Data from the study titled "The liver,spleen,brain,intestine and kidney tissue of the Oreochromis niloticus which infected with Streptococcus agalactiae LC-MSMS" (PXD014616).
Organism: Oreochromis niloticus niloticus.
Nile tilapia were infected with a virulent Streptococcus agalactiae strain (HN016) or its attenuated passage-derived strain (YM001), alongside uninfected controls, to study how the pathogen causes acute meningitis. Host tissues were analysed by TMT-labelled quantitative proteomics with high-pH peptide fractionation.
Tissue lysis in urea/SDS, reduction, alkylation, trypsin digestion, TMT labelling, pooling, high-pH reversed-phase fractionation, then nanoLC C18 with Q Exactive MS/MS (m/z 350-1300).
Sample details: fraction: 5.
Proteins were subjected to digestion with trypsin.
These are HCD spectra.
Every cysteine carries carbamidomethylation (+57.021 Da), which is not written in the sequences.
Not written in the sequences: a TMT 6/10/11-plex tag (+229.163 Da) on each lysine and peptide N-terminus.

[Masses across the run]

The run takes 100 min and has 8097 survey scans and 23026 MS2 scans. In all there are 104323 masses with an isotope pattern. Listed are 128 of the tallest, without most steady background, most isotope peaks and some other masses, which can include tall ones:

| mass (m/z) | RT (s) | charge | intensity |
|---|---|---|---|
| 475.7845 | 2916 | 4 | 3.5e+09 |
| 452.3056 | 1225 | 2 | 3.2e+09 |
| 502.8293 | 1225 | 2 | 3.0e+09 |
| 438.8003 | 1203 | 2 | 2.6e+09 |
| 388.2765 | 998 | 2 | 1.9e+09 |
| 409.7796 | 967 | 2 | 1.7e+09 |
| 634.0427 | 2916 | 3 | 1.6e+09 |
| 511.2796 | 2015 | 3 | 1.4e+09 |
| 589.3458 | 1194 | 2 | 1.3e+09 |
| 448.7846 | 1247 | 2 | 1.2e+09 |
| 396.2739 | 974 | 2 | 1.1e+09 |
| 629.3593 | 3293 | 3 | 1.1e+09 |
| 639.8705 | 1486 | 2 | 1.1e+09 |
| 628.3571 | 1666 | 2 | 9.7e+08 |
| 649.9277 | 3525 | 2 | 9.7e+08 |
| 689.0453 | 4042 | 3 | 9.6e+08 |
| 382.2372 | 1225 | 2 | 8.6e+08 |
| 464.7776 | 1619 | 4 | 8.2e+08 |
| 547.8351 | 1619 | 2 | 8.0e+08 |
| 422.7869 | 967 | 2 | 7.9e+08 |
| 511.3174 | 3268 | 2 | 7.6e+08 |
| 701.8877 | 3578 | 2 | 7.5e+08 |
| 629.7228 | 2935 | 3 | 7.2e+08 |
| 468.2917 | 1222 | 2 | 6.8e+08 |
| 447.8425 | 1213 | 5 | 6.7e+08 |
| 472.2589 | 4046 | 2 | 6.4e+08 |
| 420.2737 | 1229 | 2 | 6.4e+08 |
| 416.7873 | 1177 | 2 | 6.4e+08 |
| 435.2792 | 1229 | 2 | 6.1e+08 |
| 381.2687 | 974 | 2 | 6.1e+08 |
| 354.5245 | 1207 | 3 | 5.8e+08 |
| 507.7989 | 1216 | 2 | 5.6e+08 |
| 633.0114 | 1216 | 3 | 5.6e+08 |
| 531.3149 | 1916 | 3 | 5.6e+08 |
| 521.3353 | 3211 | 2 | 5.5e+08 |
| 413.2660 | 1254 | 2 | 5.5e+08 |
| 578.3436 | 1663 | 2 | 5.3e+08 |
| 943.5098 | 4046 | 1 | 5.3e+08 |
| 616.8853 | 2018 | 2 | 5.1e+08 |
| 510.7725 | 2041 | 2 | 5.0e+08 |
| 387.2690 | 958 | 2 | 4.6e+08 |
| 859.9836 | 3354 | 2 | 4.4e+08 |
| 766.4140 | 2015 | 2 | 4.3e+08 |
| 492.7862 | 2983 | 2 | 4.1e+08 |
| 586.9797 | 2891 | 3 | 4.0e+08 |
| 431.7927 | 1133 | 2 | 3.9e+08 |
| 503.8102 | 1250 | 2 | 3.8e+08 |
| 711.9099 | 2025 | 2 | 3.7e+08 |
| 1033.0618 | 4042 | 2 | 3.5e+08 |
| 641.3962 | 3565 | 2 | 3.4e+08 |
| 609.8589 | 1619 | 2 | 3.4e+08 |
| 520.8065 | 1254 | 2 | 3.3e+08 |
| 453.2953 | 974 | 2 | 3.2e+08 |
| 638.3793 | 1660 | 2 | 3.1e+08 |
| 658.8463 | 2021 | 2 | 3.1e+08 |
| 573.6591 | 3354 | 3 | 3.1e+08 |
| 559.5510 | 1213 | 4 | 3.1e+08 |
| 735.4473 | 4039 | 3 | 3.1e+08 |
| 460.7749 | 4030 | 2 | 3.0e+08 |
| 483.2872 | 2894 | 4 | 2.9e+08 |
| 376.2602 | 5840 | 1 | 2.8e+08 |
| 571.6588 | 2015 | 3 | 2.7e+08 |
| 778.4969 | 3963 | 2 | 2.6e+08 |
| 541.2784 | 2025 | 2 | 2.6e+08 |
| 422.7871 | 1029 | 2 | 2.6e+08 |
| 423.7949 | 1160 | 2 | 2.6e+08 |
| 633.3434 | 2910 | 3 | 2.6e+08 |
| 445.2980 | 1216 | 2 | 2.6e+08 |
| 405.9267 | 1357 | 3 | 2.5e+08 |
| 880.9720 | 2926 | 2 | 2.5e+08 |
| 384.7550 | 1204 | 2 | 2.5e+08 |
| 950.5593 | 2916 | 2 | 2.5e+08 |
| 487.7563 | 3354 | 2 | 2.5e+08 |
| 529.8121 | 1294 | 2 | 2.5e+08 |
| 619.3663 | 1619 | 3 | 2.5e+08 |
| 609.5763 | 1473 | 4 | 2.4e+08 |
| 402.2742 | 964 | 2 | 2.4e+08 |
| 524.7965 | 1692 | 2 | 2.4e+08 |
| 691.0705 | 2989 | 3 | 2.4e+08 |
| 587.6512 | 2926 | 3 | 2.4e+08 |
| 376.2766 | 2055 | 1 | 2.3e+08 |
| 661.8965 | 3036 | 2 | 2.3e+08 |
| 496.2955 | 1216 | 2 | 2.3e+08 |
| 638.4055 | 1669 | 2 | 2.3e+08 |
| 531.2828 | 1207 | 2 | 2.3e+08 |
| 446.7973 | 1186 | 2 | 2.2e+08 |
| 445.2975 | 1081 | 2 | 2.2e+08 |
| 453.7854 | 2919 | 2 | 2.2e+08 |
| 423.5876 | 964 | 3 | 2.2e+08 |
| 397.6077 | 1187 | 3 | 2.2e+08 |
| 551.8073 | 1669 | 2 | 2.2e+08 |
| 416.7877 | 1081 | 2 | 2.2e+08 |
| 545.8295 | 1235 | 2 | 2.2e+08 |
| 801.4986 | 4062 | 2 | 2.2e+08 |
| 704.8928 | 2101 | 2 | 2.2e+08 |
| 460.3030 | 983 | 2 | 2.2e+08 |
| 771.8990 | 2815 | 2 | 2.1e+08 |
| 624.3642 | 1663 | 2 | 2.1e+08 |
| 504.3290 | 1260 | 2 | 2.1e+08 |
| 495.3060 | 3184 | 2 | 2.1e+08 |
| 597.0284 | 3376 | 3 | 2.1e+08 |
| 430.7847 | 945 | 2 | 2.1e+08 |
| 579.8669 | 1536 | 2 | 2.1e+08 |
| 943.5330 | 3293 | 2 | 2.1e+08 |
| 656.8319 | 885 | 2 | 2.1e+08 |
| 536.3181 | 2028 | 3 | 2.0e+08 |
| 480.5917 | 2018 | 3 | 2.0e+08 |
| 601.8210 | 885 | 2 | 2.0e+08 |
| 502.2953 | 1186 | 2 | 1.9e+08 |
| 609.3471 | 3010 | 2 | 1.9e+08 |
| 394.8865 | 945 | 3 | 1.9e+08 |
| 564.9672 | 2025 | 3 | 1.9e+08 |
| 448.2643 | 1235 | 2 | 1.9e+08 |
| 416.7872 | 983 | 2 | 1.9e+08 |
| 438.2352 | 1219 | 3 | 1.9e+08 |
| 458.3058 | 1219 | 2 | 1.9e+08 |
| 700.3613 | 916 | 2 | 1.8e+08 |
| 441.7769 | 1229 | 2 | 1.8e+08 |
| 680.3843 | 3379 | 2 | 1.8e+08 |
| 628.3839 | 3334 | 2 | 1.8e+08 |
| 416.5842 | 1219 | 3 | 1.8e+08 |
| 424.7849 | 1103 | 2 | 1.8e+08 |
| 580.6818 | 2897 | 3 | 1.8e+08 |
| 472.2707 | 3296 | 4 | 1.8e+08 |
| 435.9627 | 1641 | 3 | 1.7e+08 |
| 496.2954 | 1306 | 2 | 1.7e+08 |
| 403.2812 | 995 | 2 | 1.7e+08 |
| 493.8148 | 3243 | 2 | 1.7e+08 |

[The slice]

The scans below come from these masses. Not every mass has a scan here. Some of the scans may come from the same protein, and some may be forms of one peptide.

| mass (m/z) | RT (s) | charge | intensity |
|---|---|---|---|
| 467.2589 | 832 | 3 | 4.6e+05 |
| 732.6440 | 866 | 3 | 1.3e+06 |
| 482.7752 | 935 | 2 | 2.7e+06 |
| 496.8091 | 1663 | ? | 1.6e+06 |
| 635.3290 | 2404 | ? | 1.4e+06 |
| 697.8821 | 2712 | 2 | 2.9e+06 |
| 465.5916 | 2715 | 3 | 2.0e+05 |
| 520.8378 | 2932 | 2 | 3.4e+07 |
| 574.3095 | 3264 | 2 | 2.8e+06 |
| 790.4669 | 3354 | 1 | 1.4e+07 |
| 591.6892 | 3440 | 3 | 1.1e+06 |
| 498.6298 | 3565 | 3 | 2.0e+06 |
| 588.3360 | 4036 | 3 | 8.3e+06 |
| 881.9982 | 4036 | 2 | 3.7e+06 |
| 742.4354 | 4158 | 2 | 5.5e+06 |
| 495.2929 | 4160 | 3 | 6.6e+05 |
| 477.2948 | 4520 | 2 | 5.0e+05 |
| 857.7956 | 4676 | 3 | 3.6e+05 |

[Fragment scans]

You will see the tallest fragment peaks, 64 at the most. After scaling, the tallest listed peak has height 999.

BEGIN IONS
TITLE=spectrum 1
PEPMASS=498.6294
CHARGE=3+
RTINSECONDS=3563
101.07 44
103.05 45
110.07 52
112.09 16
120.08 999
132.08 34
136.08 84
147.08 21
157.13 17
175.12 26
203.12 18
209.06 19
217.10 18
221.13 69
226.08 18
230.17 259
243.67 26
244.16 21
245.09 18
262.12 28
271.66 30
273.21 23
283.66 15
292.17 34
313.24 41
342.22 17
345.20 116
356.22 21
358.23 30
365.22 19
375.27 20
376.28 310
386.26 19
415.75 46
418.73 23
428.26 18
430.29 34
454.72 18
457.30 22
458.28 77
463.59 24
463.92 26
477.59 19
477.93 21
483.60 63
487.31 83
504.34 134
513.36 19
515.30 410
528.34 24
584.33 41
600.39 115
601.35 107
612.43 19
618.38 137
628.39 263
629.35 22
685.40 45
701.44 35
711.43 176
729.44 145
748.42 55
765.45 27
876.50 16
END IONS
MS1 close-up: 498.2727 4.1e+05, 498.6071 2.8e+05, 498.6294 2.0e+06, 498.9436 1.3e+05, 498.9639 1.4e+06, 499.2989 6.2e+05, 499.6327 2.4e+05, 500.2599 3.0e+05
Proposed peptides:
#1 DLGLTFNQK: confident
From: Non-selective voltage-gated ion channel VDAC3 (vdac3, A0A669BXU4)
Annotation: 376.28 [y1] | 504.34 [y2] | 618.38 [y3] | 765.45 [y4] | 345.20 [b1] | 458.28 [b2] | 515.30 [b3] | 628.39 [b4] | 729.44 [b5] | 876.50 [b6] | 244.16 [y2-NH3^2] | 601.35 [y3-NH3] | 748.42 [y4-NH3] | 711.43 [b5-H2O] | 430.29 [a2] | 487.31 [a3] | 600.39 [a4] | 701.44 [a5] | 262.12 [internal FN] | 101.07 [Imm-Q] | 120.08 [Imm-F] | 230.17 [whole tag]

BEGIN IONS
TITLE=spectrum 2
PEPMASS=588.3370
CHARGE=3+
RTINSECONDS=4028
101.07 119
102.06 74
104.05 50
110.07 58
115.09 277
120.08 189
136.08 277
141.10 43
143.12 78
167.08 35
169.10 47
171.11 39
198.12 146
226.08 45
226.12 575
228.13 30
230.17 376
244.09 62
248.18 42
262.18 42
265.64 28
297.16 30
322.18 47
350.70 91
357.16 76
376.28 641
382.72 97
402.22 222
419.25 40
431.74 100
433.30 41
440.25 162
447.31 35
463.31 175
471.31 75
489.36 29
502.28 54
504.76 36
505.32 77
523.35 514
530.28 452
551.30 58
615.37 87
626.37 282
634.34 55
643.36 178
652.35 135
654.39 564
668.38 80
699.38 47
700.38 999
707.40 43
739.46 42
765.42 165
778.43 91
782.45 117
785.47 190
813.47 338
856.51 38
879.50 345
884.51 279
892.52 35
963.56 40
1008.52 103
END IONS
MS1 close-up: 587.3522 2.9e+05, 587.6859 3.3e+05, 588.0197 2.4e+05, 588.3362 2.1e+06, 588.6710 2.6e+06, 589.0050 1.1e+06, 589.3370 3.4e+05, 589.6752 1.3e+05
Proposed peptides:
#1 GDQIGIAPQMFK: confident
From: Ubiquitin carboxyl-terminal hydrolase (USP5, I3K5G9)
Annotation: 376.28 [y1] | 523.35 [y2] | 262.18 [y2^2] | 654.39 [y3] | 782.45 [y4] | 879.50 [y5] | 440.25 [y5^2] | 402.22 [b2] | 530.28 [b3] | 643.36 [b4] | 700.38 [b5] | 813.47 [b6] | 884.51 [b7] | 765.42 [y4-NH3] | 431.74 [y5-NH3^2] | 502.28 [a3] | 615.37 [a4] | 785.47 [a6] | 856.51 [a7] | 141.10 [internal AP-CO] | 143.12 [internal IG-CO] | 169.10 [internal AP] | 171.11 [internal IG] | 198.12 [internal PQ-CO] | 226.12 [internal PQ] | 244.09 [internal DQ] | 297.16 [internal APQ] | 357.16 [internal PQM] | 101.07 [Imm-Q] | 104.05 [Imm-M] | 120.08 [Imm-F] | 230.17 [whole tag]

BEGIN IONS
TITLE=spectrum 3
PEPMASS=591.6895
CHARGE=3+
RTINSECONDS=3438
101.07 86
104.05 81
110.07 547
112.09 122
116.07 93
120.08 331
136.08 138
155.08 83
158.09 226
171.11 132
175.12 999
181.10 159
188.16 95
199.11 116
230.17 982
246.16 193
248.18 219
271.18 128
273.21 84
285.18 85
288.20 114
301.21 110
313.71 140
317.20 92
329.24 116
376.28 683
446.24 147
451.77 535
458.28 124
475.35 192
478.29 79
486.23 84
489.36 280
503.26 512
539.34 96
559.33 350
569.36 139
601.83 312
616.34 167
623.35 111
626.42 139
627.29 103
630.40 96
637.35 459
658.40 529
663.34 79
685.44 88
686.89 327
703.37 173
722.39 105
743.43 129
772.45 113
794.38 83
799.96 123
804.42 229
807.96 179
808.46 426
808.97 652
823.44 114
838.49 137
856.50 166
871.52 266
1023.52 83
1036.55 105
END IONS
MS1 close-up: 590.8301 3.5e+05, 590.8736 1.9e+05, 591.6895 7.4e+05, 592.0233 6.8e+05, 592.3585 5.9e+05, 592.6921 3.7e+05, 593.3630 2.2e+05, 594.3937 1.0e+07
Proposed peptides:
#1 AEKDWNAVLLR: confident
From: UDP-glucose 4-epimerase (GALE, I3JN19)
Annotation: 175.12 [y1] | 288.20 [y2] | 685.44 [y6] | 871.52 [y7] | 301.21 [b1] | 451.77 [b4^2] | 601.83 [b6^2] | 637.35 [b7^2] | 686.89 [b8^2] | 743.43 [b9^2] | 158.09 [y1-NH3] | 271.18 [y2-NH3] | 273.21 [a1] | 112.09 [Imm-R-NH3] | 230.17 [whole tag]

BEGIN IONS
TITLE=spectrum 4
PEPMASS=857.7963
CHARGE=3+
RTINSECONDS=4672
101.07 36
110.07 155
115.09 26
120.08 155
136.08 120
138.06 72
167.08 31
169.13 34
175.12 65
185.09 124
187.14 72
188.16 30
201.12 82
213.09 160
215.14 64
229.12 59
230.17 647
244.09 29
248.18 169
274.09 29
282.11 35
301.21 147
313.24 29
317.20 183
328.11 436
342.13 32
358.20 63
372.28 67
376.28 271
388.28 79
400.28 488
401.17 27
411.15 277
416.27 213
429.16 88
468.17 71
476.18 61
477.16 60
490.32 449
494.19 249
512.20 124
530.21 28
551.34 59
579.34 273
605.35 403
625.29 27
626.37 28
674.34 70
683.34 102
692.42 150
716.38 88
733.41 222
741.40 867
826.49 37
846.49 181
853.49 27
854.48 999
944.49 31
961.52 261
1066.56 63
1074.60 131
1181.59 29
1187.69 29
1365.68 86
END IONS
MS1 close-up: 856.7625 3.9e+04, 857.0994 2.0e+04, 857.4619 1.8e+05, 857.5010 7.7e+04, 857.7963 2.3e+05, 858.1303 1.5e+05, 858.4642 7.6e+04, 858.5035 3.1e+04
Proposed peptides:
#1 AVPEDIPDDTTLLDLQN[+0.9840]NK isolated at M+1: fairly confident
From: Decorin (DCN, A0A669E6N4)
Annotation: 376.28 [y1] | 490.32 [y2] | 605.35 [y3] | 733.41 [y4] | 846.49 [y5] | 961.52 [y6] | 1074.60 [y7] | 1187.69 [y8] | 301.21 [b1] | 400.28 [b2] | 626.37 [b4] | 741.40 [b5] | 854.48 [b6] | 1066.56 [b8] | 1181.59 [b9] | 716.38 [y4-NH3] | 944.49 [y6-NH3] | 1365.68 [b11-H2O] | 372.28 [a2] | 826.49 [a6] | 185.09 [internal PD-CO] | 187.14 [internal TL-CO] | 201.12 [internal DI-CO] | 213.09 [internal PD] | 215.14 [internal TL] | 229.12 [internal DI] | 244.09 [internal QN[+0.9840]] | 328.11 [internal PDD] | 342.13 [internal PED] | 429.16 [internal PDDT] | 530.21 [internal PDDTT] | 101.07 [Imm-Q] | 230.17 [whole tag]

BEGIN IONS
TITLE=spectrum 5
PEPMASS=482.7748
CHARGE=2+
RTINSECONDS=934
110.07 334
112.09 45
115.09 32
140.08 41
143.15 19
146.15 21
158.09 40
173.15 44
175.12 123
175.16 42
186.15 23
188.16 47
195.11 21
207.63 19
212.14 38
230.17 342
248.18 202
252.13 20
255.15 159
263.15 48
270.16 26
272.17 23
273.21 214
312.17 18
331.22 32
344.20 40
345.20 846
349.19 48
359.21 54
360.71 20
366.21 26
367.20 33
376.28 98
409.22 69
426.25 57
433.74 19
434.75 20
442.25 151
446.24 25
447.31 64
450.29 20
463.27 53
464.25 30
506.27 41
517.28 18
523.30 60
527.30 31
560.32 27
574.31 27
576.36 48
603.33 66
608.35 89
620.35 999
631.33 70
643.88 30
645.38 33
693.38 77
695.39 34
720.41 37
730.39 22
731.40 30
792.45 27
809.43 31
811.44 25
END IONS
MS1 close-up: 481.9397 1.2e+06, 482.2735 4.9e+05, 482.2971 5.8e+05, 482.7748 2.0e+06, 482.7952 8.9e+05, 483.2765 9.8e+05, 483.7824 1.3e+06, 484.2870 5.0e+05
Proposed peptides:
#1 DPPPGPR: confident
From: Ubiquitin carboxyl-terminal hydrolase (USP5, I3K5G9)
Annotation: 175.12 [y1] | 272.17 [y2] | 426.25 [y4] | 523.30 [y5] | 620.35 [y6] | 345.20 [b1] | 442.25 [b2] | 693.38 [b5] | 158.09 [y1-NH3] | 255.15 [y2-NH3] | 312.17 [y3-NH3] | 409.22 [y4-NH3] | 506.27 [y5-NH3] | 603.33 [y6-NH3] | 195.11 [internal PP] | 252.13 [internal PPG] | 349.19 [internal PPPG] | 112.09 [Imm-R-NH3] | 230.17 [whole tag]

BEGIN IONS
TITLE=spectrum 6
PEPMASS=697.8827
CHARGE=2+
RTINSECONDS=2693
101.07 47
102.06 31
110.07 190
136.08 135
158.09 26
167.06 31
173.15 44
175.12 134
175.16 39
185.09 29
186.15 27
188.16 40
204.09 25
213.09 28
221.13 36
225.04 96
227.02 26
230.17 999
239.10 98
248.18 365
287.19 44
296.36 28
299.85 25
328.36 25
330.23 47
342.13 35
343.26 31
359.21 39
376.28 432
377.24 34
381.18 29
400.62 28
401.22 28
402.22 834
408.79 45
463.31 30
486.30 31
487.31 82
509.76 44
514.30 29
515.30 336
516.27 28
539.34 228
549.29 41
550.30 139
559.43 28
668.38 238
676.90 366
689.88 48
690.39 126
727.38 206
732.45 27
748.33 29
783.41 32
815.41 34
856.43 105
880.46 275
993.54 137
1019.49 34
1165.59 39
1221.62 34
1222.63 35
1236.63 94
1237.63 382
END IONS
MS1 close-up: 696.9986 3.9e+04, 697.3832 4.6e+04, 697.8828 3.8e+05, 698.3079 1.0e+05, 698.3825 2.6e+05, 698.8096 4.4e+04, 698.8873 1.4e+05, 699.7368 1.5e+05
Proposed peptides:
#1 GDLPDEYK: confident
From: Carbonic anhydrase (ca4a, I3K4L4)
Annotation: 376.28 [y1] | 539.34 [y2] | 668.38 [y3] | 783.41 [y4] | 880.46 [y5] | 993.54 [y6] | 287.19 [b1] | 402.22 [b2] | 515.30 [b3] | 727.38 [b5] | 856.43 [b6] | 1019.49 [b7] | 487.31 [a3] | 185.09 [internal PD-CO] | 213.09 [internal PD] | 342.13 [internal PDE] | 102.06 [Imm-E] | 136.08 [Imm-Y] | 230.17 [whole tag]

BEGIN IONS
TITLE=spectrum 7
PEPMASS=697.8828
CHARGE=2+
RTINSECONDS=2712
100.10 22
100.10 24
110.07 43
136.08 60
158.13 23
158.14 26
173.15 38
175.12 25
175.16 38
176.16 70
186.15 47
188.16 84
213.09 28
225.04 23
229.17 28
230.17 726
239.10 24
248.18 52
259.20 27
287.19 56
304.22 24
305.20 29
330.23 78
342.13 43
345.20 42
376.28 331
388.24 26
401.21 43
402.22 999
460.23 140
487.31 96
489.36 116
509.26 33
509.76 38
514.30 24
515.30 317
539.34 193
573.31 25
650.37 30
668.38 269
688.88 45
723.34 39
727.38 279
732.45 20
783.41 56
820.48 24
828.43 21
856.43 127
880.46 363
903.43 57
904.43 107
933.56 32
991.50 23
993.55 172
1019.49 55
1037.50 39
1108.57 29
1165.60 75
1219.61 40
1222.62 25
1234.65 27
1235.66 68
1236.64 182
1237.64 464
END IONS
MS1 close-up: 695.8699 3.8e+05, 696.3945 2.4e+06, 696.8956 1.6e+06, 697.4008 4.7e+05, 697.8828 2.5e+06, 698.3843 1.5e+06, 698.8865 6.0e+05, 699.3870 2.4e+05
Same precursor as scan 6 and at about the same time. Recurring here: that scan's b6, b7, y1, y2, y3, y4, y5 and y6.
Proposed peptides:
#1 GDLPDEYK: confident
From: Carbonic anhydrase (ca4a, I3K4L4)
Annotation: 376.28 [y1] | 539.34 [y2] | 668.38 [y3] | 783.41 [y4] | 880.46 [y5] | 993.55 [y6] | 1108.57 [y7] | 287.19 [b1] | 402.22 [b2] | 515.30 [b3] | 727.38 [b5] | 856.43 [b6] | 1019.49 [b7] | 650.37 [y3-H2O] | 259.20 [a1] | 487.31 [a3] | 828.43 [a6] | 991.50 [a7] | 688.88 [precursor-H2O^2] | 213.09 [internal PD] | 342.13 [internal PDE] | 136.08 [Imm-Y] | 230.17 [whole tag]

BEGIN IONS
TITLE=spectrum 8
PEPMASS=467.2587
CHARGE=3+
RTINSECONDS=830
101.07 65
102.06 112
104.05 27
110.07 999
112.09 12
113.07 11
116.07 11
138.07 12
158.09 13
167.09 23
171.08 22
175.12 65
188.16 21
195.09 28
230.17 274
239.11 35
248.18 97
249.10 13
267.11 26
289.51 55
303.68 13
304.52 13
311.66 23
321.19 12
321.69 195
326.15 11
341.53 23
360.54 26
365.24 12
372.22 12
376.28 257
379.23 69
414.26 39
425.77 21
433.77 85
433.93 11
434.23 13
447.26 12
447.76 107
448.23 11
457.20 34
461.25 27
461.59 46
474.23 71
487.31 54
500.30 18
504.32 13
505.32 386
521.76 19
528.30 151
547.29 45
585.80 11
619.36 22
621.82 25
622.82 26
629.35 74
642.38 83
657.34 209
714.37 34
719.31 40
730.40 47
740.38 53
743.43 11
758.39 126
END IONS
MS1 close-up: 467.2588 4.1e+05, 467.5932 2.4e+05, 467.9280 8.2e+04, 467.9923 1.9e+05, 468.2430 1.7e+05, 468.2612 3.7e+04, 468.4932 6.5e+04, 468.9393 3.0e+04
Proposed peptides:
#1 PSNETHEK: confident
From: glycogenin glucosyltransferase (LOC100711459, I3IWF4)
Annotation: 376.28 [y1] | 505.32 [y2] | 642.38 [y3] | 321.69 [y3^2] | 743.43 [y4] | 372.22 [y4^2] | 414.26 [b2] | 528.30 [b3] | 657.34 [b4] | 758.39 [b5] | 448.23 [b6^2] | 487.31 [y2-H2O] | 740.38 [b5-H2O] | 500.30 [a3] | 629.35 [a4] | 730.40 [a5] | 461.25 [precursor-H2O^3] | 239.11 [internal TH] | 249.10 [internal HE-H2O] | 267.11 [internal HE] | 102.06 [Imm-E] | 110.07 [Imm-H] | 230.17 [whole tag]

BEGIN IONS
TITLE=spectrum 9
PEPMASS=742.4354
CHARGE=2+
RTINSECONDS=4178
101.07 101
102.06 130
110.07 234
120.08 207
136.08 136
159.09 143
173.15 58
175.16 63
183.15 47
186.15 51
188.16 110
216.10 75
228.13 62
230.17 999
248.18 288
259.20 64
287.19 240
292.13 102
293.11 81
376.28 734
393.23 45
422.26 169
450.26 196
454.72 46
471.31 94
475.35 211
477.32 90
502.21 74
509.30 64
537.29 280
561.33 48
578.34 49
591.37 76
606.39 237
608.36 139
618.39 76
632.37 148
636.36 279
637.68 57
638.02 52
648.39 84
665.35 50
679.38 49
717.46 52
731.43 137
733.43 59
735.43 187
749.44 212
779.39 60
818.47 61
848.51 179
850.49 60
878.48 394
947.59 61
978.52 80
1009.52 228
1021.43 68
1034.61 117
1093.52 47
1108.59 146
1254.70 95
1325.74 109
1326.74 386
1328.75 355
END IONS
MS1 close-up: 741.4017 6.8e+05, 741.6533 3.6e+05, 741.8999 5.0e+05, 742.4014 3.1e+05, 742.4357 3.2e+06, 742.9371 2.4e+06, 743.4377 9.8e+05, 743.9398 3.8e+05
Proposed peptides:
#1 GYSVLEMVK: confident
From: UDP-glucose 4-epimerase (GALE, I3JN19)
Annotation: 376.28 [y1] | 475.35 [y2] | 606.39 [y3] | 735.43 [y4] | 848.51 [y5] | 947.59 [y6] | 1034.61 [y7] | 287.19 [b1] | 450.26 [b2] | 537.29 [b3] | 636.36 [b4] | 749.44 [b5] | 878.48 [b6] | 1009.52 [b7] | 1108.59 [b8] | 731.43 [b5-H2O] | 259.20 [a1] | 422.26 [a2] | 509.30 [a3] | 608.36 [a4] | 850.49 [a6] | 733.43 [precursor-H2O^2] | 102.06 [Imm-E] | 136.08 [Imm-Y] | 230.17 [whole tag]

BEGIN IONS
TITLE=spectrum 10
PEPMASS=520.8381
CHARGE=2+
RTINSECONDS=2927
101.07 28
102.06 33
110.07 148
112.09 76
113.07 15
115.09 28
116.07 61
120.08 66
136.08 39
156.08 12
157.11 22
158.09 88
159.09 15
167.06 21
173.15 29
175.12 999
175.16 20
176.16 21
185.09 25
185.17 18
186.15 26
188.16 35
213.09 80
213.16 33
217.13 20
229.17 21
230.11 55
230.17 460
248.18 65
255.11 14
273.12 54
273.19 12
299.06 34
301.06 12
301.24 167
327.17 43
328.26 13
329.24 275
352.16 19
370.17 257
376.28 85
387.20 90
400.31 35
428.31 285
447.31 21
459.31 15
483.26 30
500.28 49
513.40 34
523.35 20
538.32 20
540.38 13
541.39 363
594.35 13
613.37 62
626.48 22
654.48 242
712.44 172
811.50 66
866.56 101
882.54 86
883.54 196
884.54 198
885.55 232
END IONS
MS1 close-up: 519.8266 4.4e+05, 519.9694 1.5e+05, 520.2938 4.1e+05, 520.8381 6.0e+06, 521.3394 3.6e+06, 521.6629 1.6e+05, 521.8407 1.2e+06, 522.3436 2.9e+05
Proposed peptides:
#1 VVILPDR: confident
From: Ubiquitin carboxyl-terminal hydrolase (USP5, I3K5G9)
Annotation: 175.12 [y1] | 387.20 [y3] | 500.28 [y4] | 613.37 [y5] | 712.44 [y6] | 329.24 [b1] | 428.31 [b2] | 541.39 [b3] | 654.48 [b4] | 866.56 [b6] | 157.11 [y1-H2O] | 158.09 [y1-NH3] | 273.12 [y2-NH3] | 370.17 [y3-NH3] | 483.26 [y4-NH3] | 301.24 [a1] | 400.31 [a2] | 513.40 [a3] | 626.48 [a4] | 185.09 [internal PD-CO] | 185.17 [internal VI-CO] | 213.09 [internal PD] | 213.16 [internal VI] | 112.09 [Imm-R-NH3] | 230.17 [whole tag]

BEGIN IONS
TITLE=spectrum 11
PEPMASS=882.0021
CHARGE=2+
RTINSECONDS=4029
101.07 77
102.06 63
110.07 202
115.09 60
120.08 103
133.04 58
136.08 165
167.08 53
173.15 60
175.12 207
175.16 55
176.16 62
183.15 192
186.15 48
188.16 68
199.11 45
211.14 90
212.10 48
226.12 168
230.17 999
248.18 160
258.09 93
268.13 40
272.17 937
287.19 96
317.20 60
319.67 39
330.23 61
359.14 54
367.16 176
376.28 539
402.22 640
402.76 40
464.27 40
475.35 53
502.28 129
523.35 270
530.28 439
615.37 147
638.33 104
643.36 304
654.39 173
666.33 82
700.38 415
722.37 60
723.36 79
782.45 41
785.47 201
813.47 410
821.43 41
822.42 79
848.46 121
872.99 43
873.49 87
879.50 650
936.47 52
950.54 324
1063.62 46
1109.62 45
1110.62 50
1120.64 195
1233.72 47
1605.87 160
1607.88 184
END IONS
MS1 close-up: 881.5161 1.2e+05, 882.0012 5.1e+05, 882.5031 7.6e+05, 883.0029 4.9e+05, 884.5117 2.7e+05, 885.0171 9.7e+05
The same neutral mass as scan 2, at another charge and at about the same time. The peaks in common include that scan's b4, b5, b6, y1, y2, y3, y4 and y5.
Proposed peptides:
#1 GDQIGIAPQMFK: confident
From: Ubiquitin carboxyl-terminal hydrolase (USP5, I3K5G9)
Annotation: 376.28 [y1] | 523.35 [y2] | 654.39 [y3] | 782.45 [y4] | 879.50 [y5] | 950.54 [y6] | 1063.62 [y7] | 1120.64 [y8] | 1233.72 [y9] | 287.19 [b1] | 402.22 [b2] | 530.28 [b3] | 643.36 [b4] | 700.38 [b5] | 813.47 [b6] | 1109.62 [b9] | 502.28 [a3] | 615.37 [a4] | 785.47 [a6] | 872.99 [precursor-H2O^2] | 873.49 [precursor-NH3^2] | 226.12 [internal PQ] | 101.07 [Imm-Q] | 120.08 [Imm-F] | 230.17 [whole tag] | 1110.62 [b9 iso1]

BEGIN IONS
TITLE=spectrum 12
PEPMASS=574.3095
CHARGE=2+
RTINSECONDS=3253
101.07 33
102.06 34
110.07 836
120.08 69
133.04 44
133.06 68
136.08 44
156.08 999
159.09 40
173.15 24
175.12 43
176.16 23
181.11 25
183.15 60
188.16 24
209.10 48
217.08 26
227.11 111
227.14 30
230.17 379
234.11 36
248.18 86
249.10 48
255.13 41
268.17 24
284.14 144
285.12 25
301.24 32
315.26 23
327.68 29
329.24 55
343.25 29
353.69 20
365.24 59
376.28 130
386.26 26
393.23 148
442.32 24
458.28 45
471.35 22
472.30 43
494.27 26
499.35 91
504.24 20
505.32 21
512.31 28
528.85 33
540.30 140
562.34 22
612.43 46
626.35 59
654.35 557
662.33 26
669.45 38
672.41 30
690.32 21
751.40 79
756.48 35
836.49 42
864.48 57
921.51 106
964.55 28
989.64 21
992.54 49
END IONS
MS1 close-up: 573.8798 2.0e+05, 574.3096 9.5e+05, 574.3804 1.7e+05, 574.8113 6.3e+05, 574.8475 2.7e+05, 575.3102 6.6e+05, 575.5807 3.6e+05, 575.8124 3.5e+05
Proposed peptides:
#1 YFNPIGAH: confident
From: UDP-glucose 4-epimerase (GALE, I3JN19)
Annotation: 156.08 [y1] | 227.11 [y2] | 284.14 [y3] | 494.27 [y5] | 393.23 [b1] | 540.30 [b2] | 654.35 [b3] | 751.40 [b4] | 864.48 [b5] | 921.51 [b6] | 992.54 [b7] | 209.10 [y2-H2O] | 365.24 [a1] | 512.31 [a2] | 626.35 [a3] | 836.49 [a5] | 964.55 [a7] | 268.17 [internal PIG] | 110.07 [Imm-H] | 120.08 [Imm-F] | 136.08 [Imm-Y] | 230.17 [whole tag]

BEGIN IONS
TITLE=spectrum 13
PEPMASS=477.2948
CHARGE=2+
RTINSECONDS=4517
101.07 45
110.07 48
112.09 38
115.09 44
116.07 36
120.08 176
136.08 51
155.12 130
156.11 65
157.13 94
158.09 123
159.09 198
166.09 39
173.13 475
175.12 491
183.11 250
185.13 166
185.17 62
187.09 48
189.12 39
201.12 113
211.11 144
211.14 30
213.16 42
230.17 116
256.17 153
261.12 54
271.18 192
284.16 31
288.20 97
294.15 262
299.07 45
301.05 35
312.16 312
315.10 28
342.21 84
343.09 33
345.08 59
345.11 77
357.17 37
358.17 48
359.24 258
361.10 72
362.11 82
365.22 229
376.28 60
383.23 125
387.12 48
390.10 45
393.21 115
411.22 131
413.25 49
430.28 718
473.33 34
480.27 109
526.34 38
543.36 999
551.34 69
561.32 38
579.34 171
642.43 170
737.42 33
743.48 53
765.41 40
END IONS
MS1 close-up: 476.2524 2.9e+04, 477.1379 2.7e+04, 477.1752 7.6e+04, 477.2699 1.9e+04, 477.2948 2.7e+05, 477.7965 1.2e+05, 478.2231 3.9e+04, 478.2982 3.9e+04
Proposed peptides: unknown

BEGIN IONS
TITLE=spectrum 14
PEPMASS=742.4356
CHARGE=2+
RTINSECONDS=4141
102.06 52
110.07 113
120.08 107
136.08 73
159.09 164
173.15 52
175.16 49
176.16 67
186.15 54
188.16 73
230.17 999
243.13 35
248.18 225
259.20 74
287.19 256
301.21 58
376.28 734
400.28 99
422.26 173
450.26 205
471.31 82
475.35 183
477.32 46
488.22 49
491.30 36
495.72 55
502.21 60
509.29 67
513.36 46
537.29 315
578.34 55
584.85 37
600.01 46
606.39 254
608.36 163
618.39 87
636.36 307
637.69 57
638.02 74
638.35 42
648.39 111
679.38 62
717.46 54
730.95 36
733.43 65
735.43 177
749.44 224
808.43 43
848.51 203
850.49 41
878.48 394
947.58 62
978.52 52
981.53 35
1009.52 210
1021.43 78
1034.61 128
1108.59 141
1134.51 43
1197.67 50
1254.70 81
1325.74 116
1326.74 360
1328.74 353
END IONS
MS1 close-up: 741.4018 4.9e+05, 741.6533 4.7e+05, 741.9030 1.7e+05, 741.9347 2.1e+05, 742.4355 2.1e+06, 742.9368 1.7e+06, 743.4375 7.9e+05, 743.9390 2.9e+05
The same precursor as scan 9. Shared peaks include that scan's b8, y1, y2, y3, y4, y5, y6 and y7.
Proposed peptides:
#1 GYSVLEMVK: confident
From: UDP-glucose 4-epimerase (GALE, I3JN19)
Annotation: 376.28 [y1] | 475.35 [y2] | 606.39 [y3] | 735.43 [y4] | 848.51 [y5] | 947.58 [y6] | 1034.61 [y7] | 1197.67 [y8] | 287.19 [b1] | 450.26 [b2] | 537.29 [b3] | 636.36 [b4] | 749.44 [b5] | 878.48 [b6] | 1009.52 [b7] | 1108.59 [b8] | 259.20 [a1] | 422.26 [a2] | 509.29 [a3] | 608.36 [a4] | 850.49 [a6] | 981.53 [a7] | 733.43 [precursor-H2O^2] | 243.13 [internal LE] | 102.06 [Imm-E] | 136.08 [Imm-Y] | 230.17 [whole tag]

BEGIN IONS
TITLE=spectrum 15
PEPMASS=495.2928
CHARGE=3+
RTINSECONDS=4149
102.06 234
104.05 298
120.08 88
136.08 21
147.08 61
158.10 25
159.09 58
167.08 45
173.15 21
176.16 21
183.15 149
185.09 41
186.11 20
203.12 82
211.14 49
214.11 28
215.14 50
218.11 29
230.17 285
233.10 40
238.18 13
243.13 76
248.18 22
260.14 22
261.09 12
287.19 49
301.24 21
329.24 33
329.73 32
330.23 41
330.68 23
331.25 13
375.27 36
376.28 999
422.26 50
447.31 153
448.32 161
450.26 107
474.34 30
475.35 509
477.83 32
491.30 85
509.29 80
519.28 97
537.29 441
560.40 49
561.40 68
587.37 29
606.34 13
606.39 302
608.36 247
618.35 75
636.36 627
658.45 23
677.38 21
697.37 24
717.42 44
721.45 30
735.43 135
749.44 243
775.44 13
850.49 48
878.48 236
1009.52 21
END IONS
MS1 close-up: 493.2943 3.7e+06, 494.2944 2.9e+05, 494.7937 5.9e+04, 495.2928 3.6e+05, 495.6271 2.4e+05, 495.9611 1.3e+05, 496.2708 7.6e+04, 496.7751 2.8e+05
The same neutral mass as scan 14, at another charge and at about the same time. The peaks in common include scan 14's b4, b5, b6, b7, y1, y2, y3 and y4.
Proposed peptides:
#1 GYSVLEMVK: confident
From: UDP-glucose 4-epimerase (GALE, I3JN19)
Annotation: 376.28 [y1] | 475.35 [y2] | 238.18 [y2^2] | 606.39 [y3] | 735.43 [y4] | 287.19 [b1] | 450.26 [b2] | 537.29 [b3] | 636.36 [b4] | 749.44 [b5] | 878.48 [b6] | 1009.52 [b7] | 717.42 [y4-H2O] | 519.28 [b3-H2O] | 618.35 [b4-H2O] | 422.26 [a2] | 509.29 [a3] | 608.36 [a4] | 721.45 [a5] | 850.49 [a6] | 215.14 [internal LE-CO] | 233.10 [internal EM-CO] | 243.13 [internal LE] | 261.09 [internal EM] | 102.06 [Imm-E] | 104.05 [Imm-M] | 136.08 [Imm-Y] | 230.17 [whole tag]

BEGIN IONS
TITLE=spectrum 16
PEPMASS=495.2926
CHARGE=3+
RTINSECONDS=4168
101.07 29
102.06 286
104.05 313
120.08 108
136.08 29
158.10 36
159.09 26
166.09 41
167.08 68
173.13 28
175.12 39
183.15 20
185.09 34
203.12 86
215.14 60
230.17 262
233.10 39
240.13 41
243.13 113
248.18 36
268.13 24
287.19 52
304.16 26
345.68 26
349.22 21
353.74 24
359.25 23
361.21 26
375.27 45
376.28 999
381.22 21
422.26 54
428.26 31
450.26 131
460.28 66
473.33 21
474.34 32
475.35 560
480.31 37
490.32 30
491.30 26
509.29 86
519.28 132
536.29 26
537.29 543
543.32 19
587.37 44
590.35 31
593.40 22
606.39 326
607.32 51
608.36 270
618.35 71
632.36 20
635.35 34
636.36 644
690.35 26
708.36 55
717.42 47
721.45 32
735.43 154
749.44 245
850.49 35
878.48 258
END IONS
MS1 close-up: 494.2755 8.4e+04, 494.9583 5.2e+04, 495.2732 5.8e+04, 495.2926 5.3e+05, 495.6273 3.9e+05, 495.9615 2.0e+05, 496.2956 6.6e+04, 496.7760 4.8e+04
Same neutral mass as scan 9, in a different charge state and at about the same time. Recurring here: that scan's b3, b4, b5, b6, y1, y2, y3 and y4.
Proposed peptides:
#1 GYSVLEMVK: confident
From: UDP-glucose 4-epimerase (GALE, I3JN19)
Annotation: 376.28 [y1] | 475.35 [y2] | 606.39 [y3] | 735.43 [y4] | 287.19 [b1] | 450.26 [b2] | 537.29 [b3] | 636.36 [b4] | 749.44 [b5] | 878.48 [b6] | 359.25 [y1-NH3] | 717.42 [y4-H2O] | 519.28 [b3-H2O] | 618.35 [b4-H2O] | 422.26 [a2] | 509.29 [a3] | 608.36 [a4] | 721.45 [a5] | 850.49 [a6] | 215.14 [internal LE-CO] | 243.13 [internal LE] | 102.06 [Imm-E] | 104.05 [Imm-M] | 136.08 [Imm-Y] | 230.17 [whole tag]

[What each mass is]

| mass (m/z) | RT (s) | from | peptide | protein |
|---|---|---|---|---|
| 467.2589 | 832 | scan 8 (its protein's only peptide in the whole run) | PSNETHEK | glycogenin glucosyltransferase (I3IWF4) (rests on one peptide) |
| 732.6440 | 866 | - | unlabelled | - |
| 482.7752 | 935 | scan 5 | DPPPGPR | USP5 |
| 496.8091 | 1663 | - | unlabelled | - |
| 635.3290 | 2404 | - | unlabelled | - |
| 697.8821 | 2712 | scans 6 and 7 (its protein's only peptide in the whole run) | GDLPDEYK | ca4a (rests on one peptide) |
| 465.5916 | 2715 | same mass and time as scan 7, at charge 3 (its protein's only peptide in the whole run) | GDLPDEYK | ca4a (rests on one peptide) |
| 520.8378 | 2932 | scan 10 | VVILPDR | USP5 |
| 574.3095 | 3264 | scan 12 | YFNPIGAH | GALE |
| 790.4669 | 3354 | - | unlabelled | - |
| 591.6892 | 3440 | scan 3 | AEKDWNAVLLR | GALE |
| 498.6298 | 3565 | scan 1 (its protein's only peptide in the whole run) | DLGLTFNQK | vdac3 (rests on one peptide) |
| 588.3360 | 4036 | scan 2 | GDQIGIAPQMFK | USP5 |
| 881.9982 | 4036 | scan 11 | GDQIGIAPQMFK | USP5 |
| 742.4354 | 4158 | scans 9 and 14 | GYSVLEMVK | GALE |
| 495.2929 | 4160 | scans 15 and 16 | GYSVLEMVK | GALE |
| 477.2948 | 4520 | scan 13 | unlabelled | - |
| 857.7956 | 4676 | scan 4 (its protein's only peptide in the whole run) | AVPEDIPDDTTLLDLQN[+0.9840]NK isolated at M+1 | DCN (rests on one peptide) |

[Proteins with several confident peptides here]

- Scans 2, 5, 10 and 11: 3 peptides of Ubiquitin carboxyl-terminal hydrolase (USP5, I3K5G9). These scans cover residues 120-126, 405-416 and 777-783 of its 848 residues.
- Scans 3, 9, 12, 14, 15 and 16: 3 peptides of UDP-glucose 4-epimerase (GALE, I3JN19). These scans cover residues 174-192 and 274-282 of its 352 residues.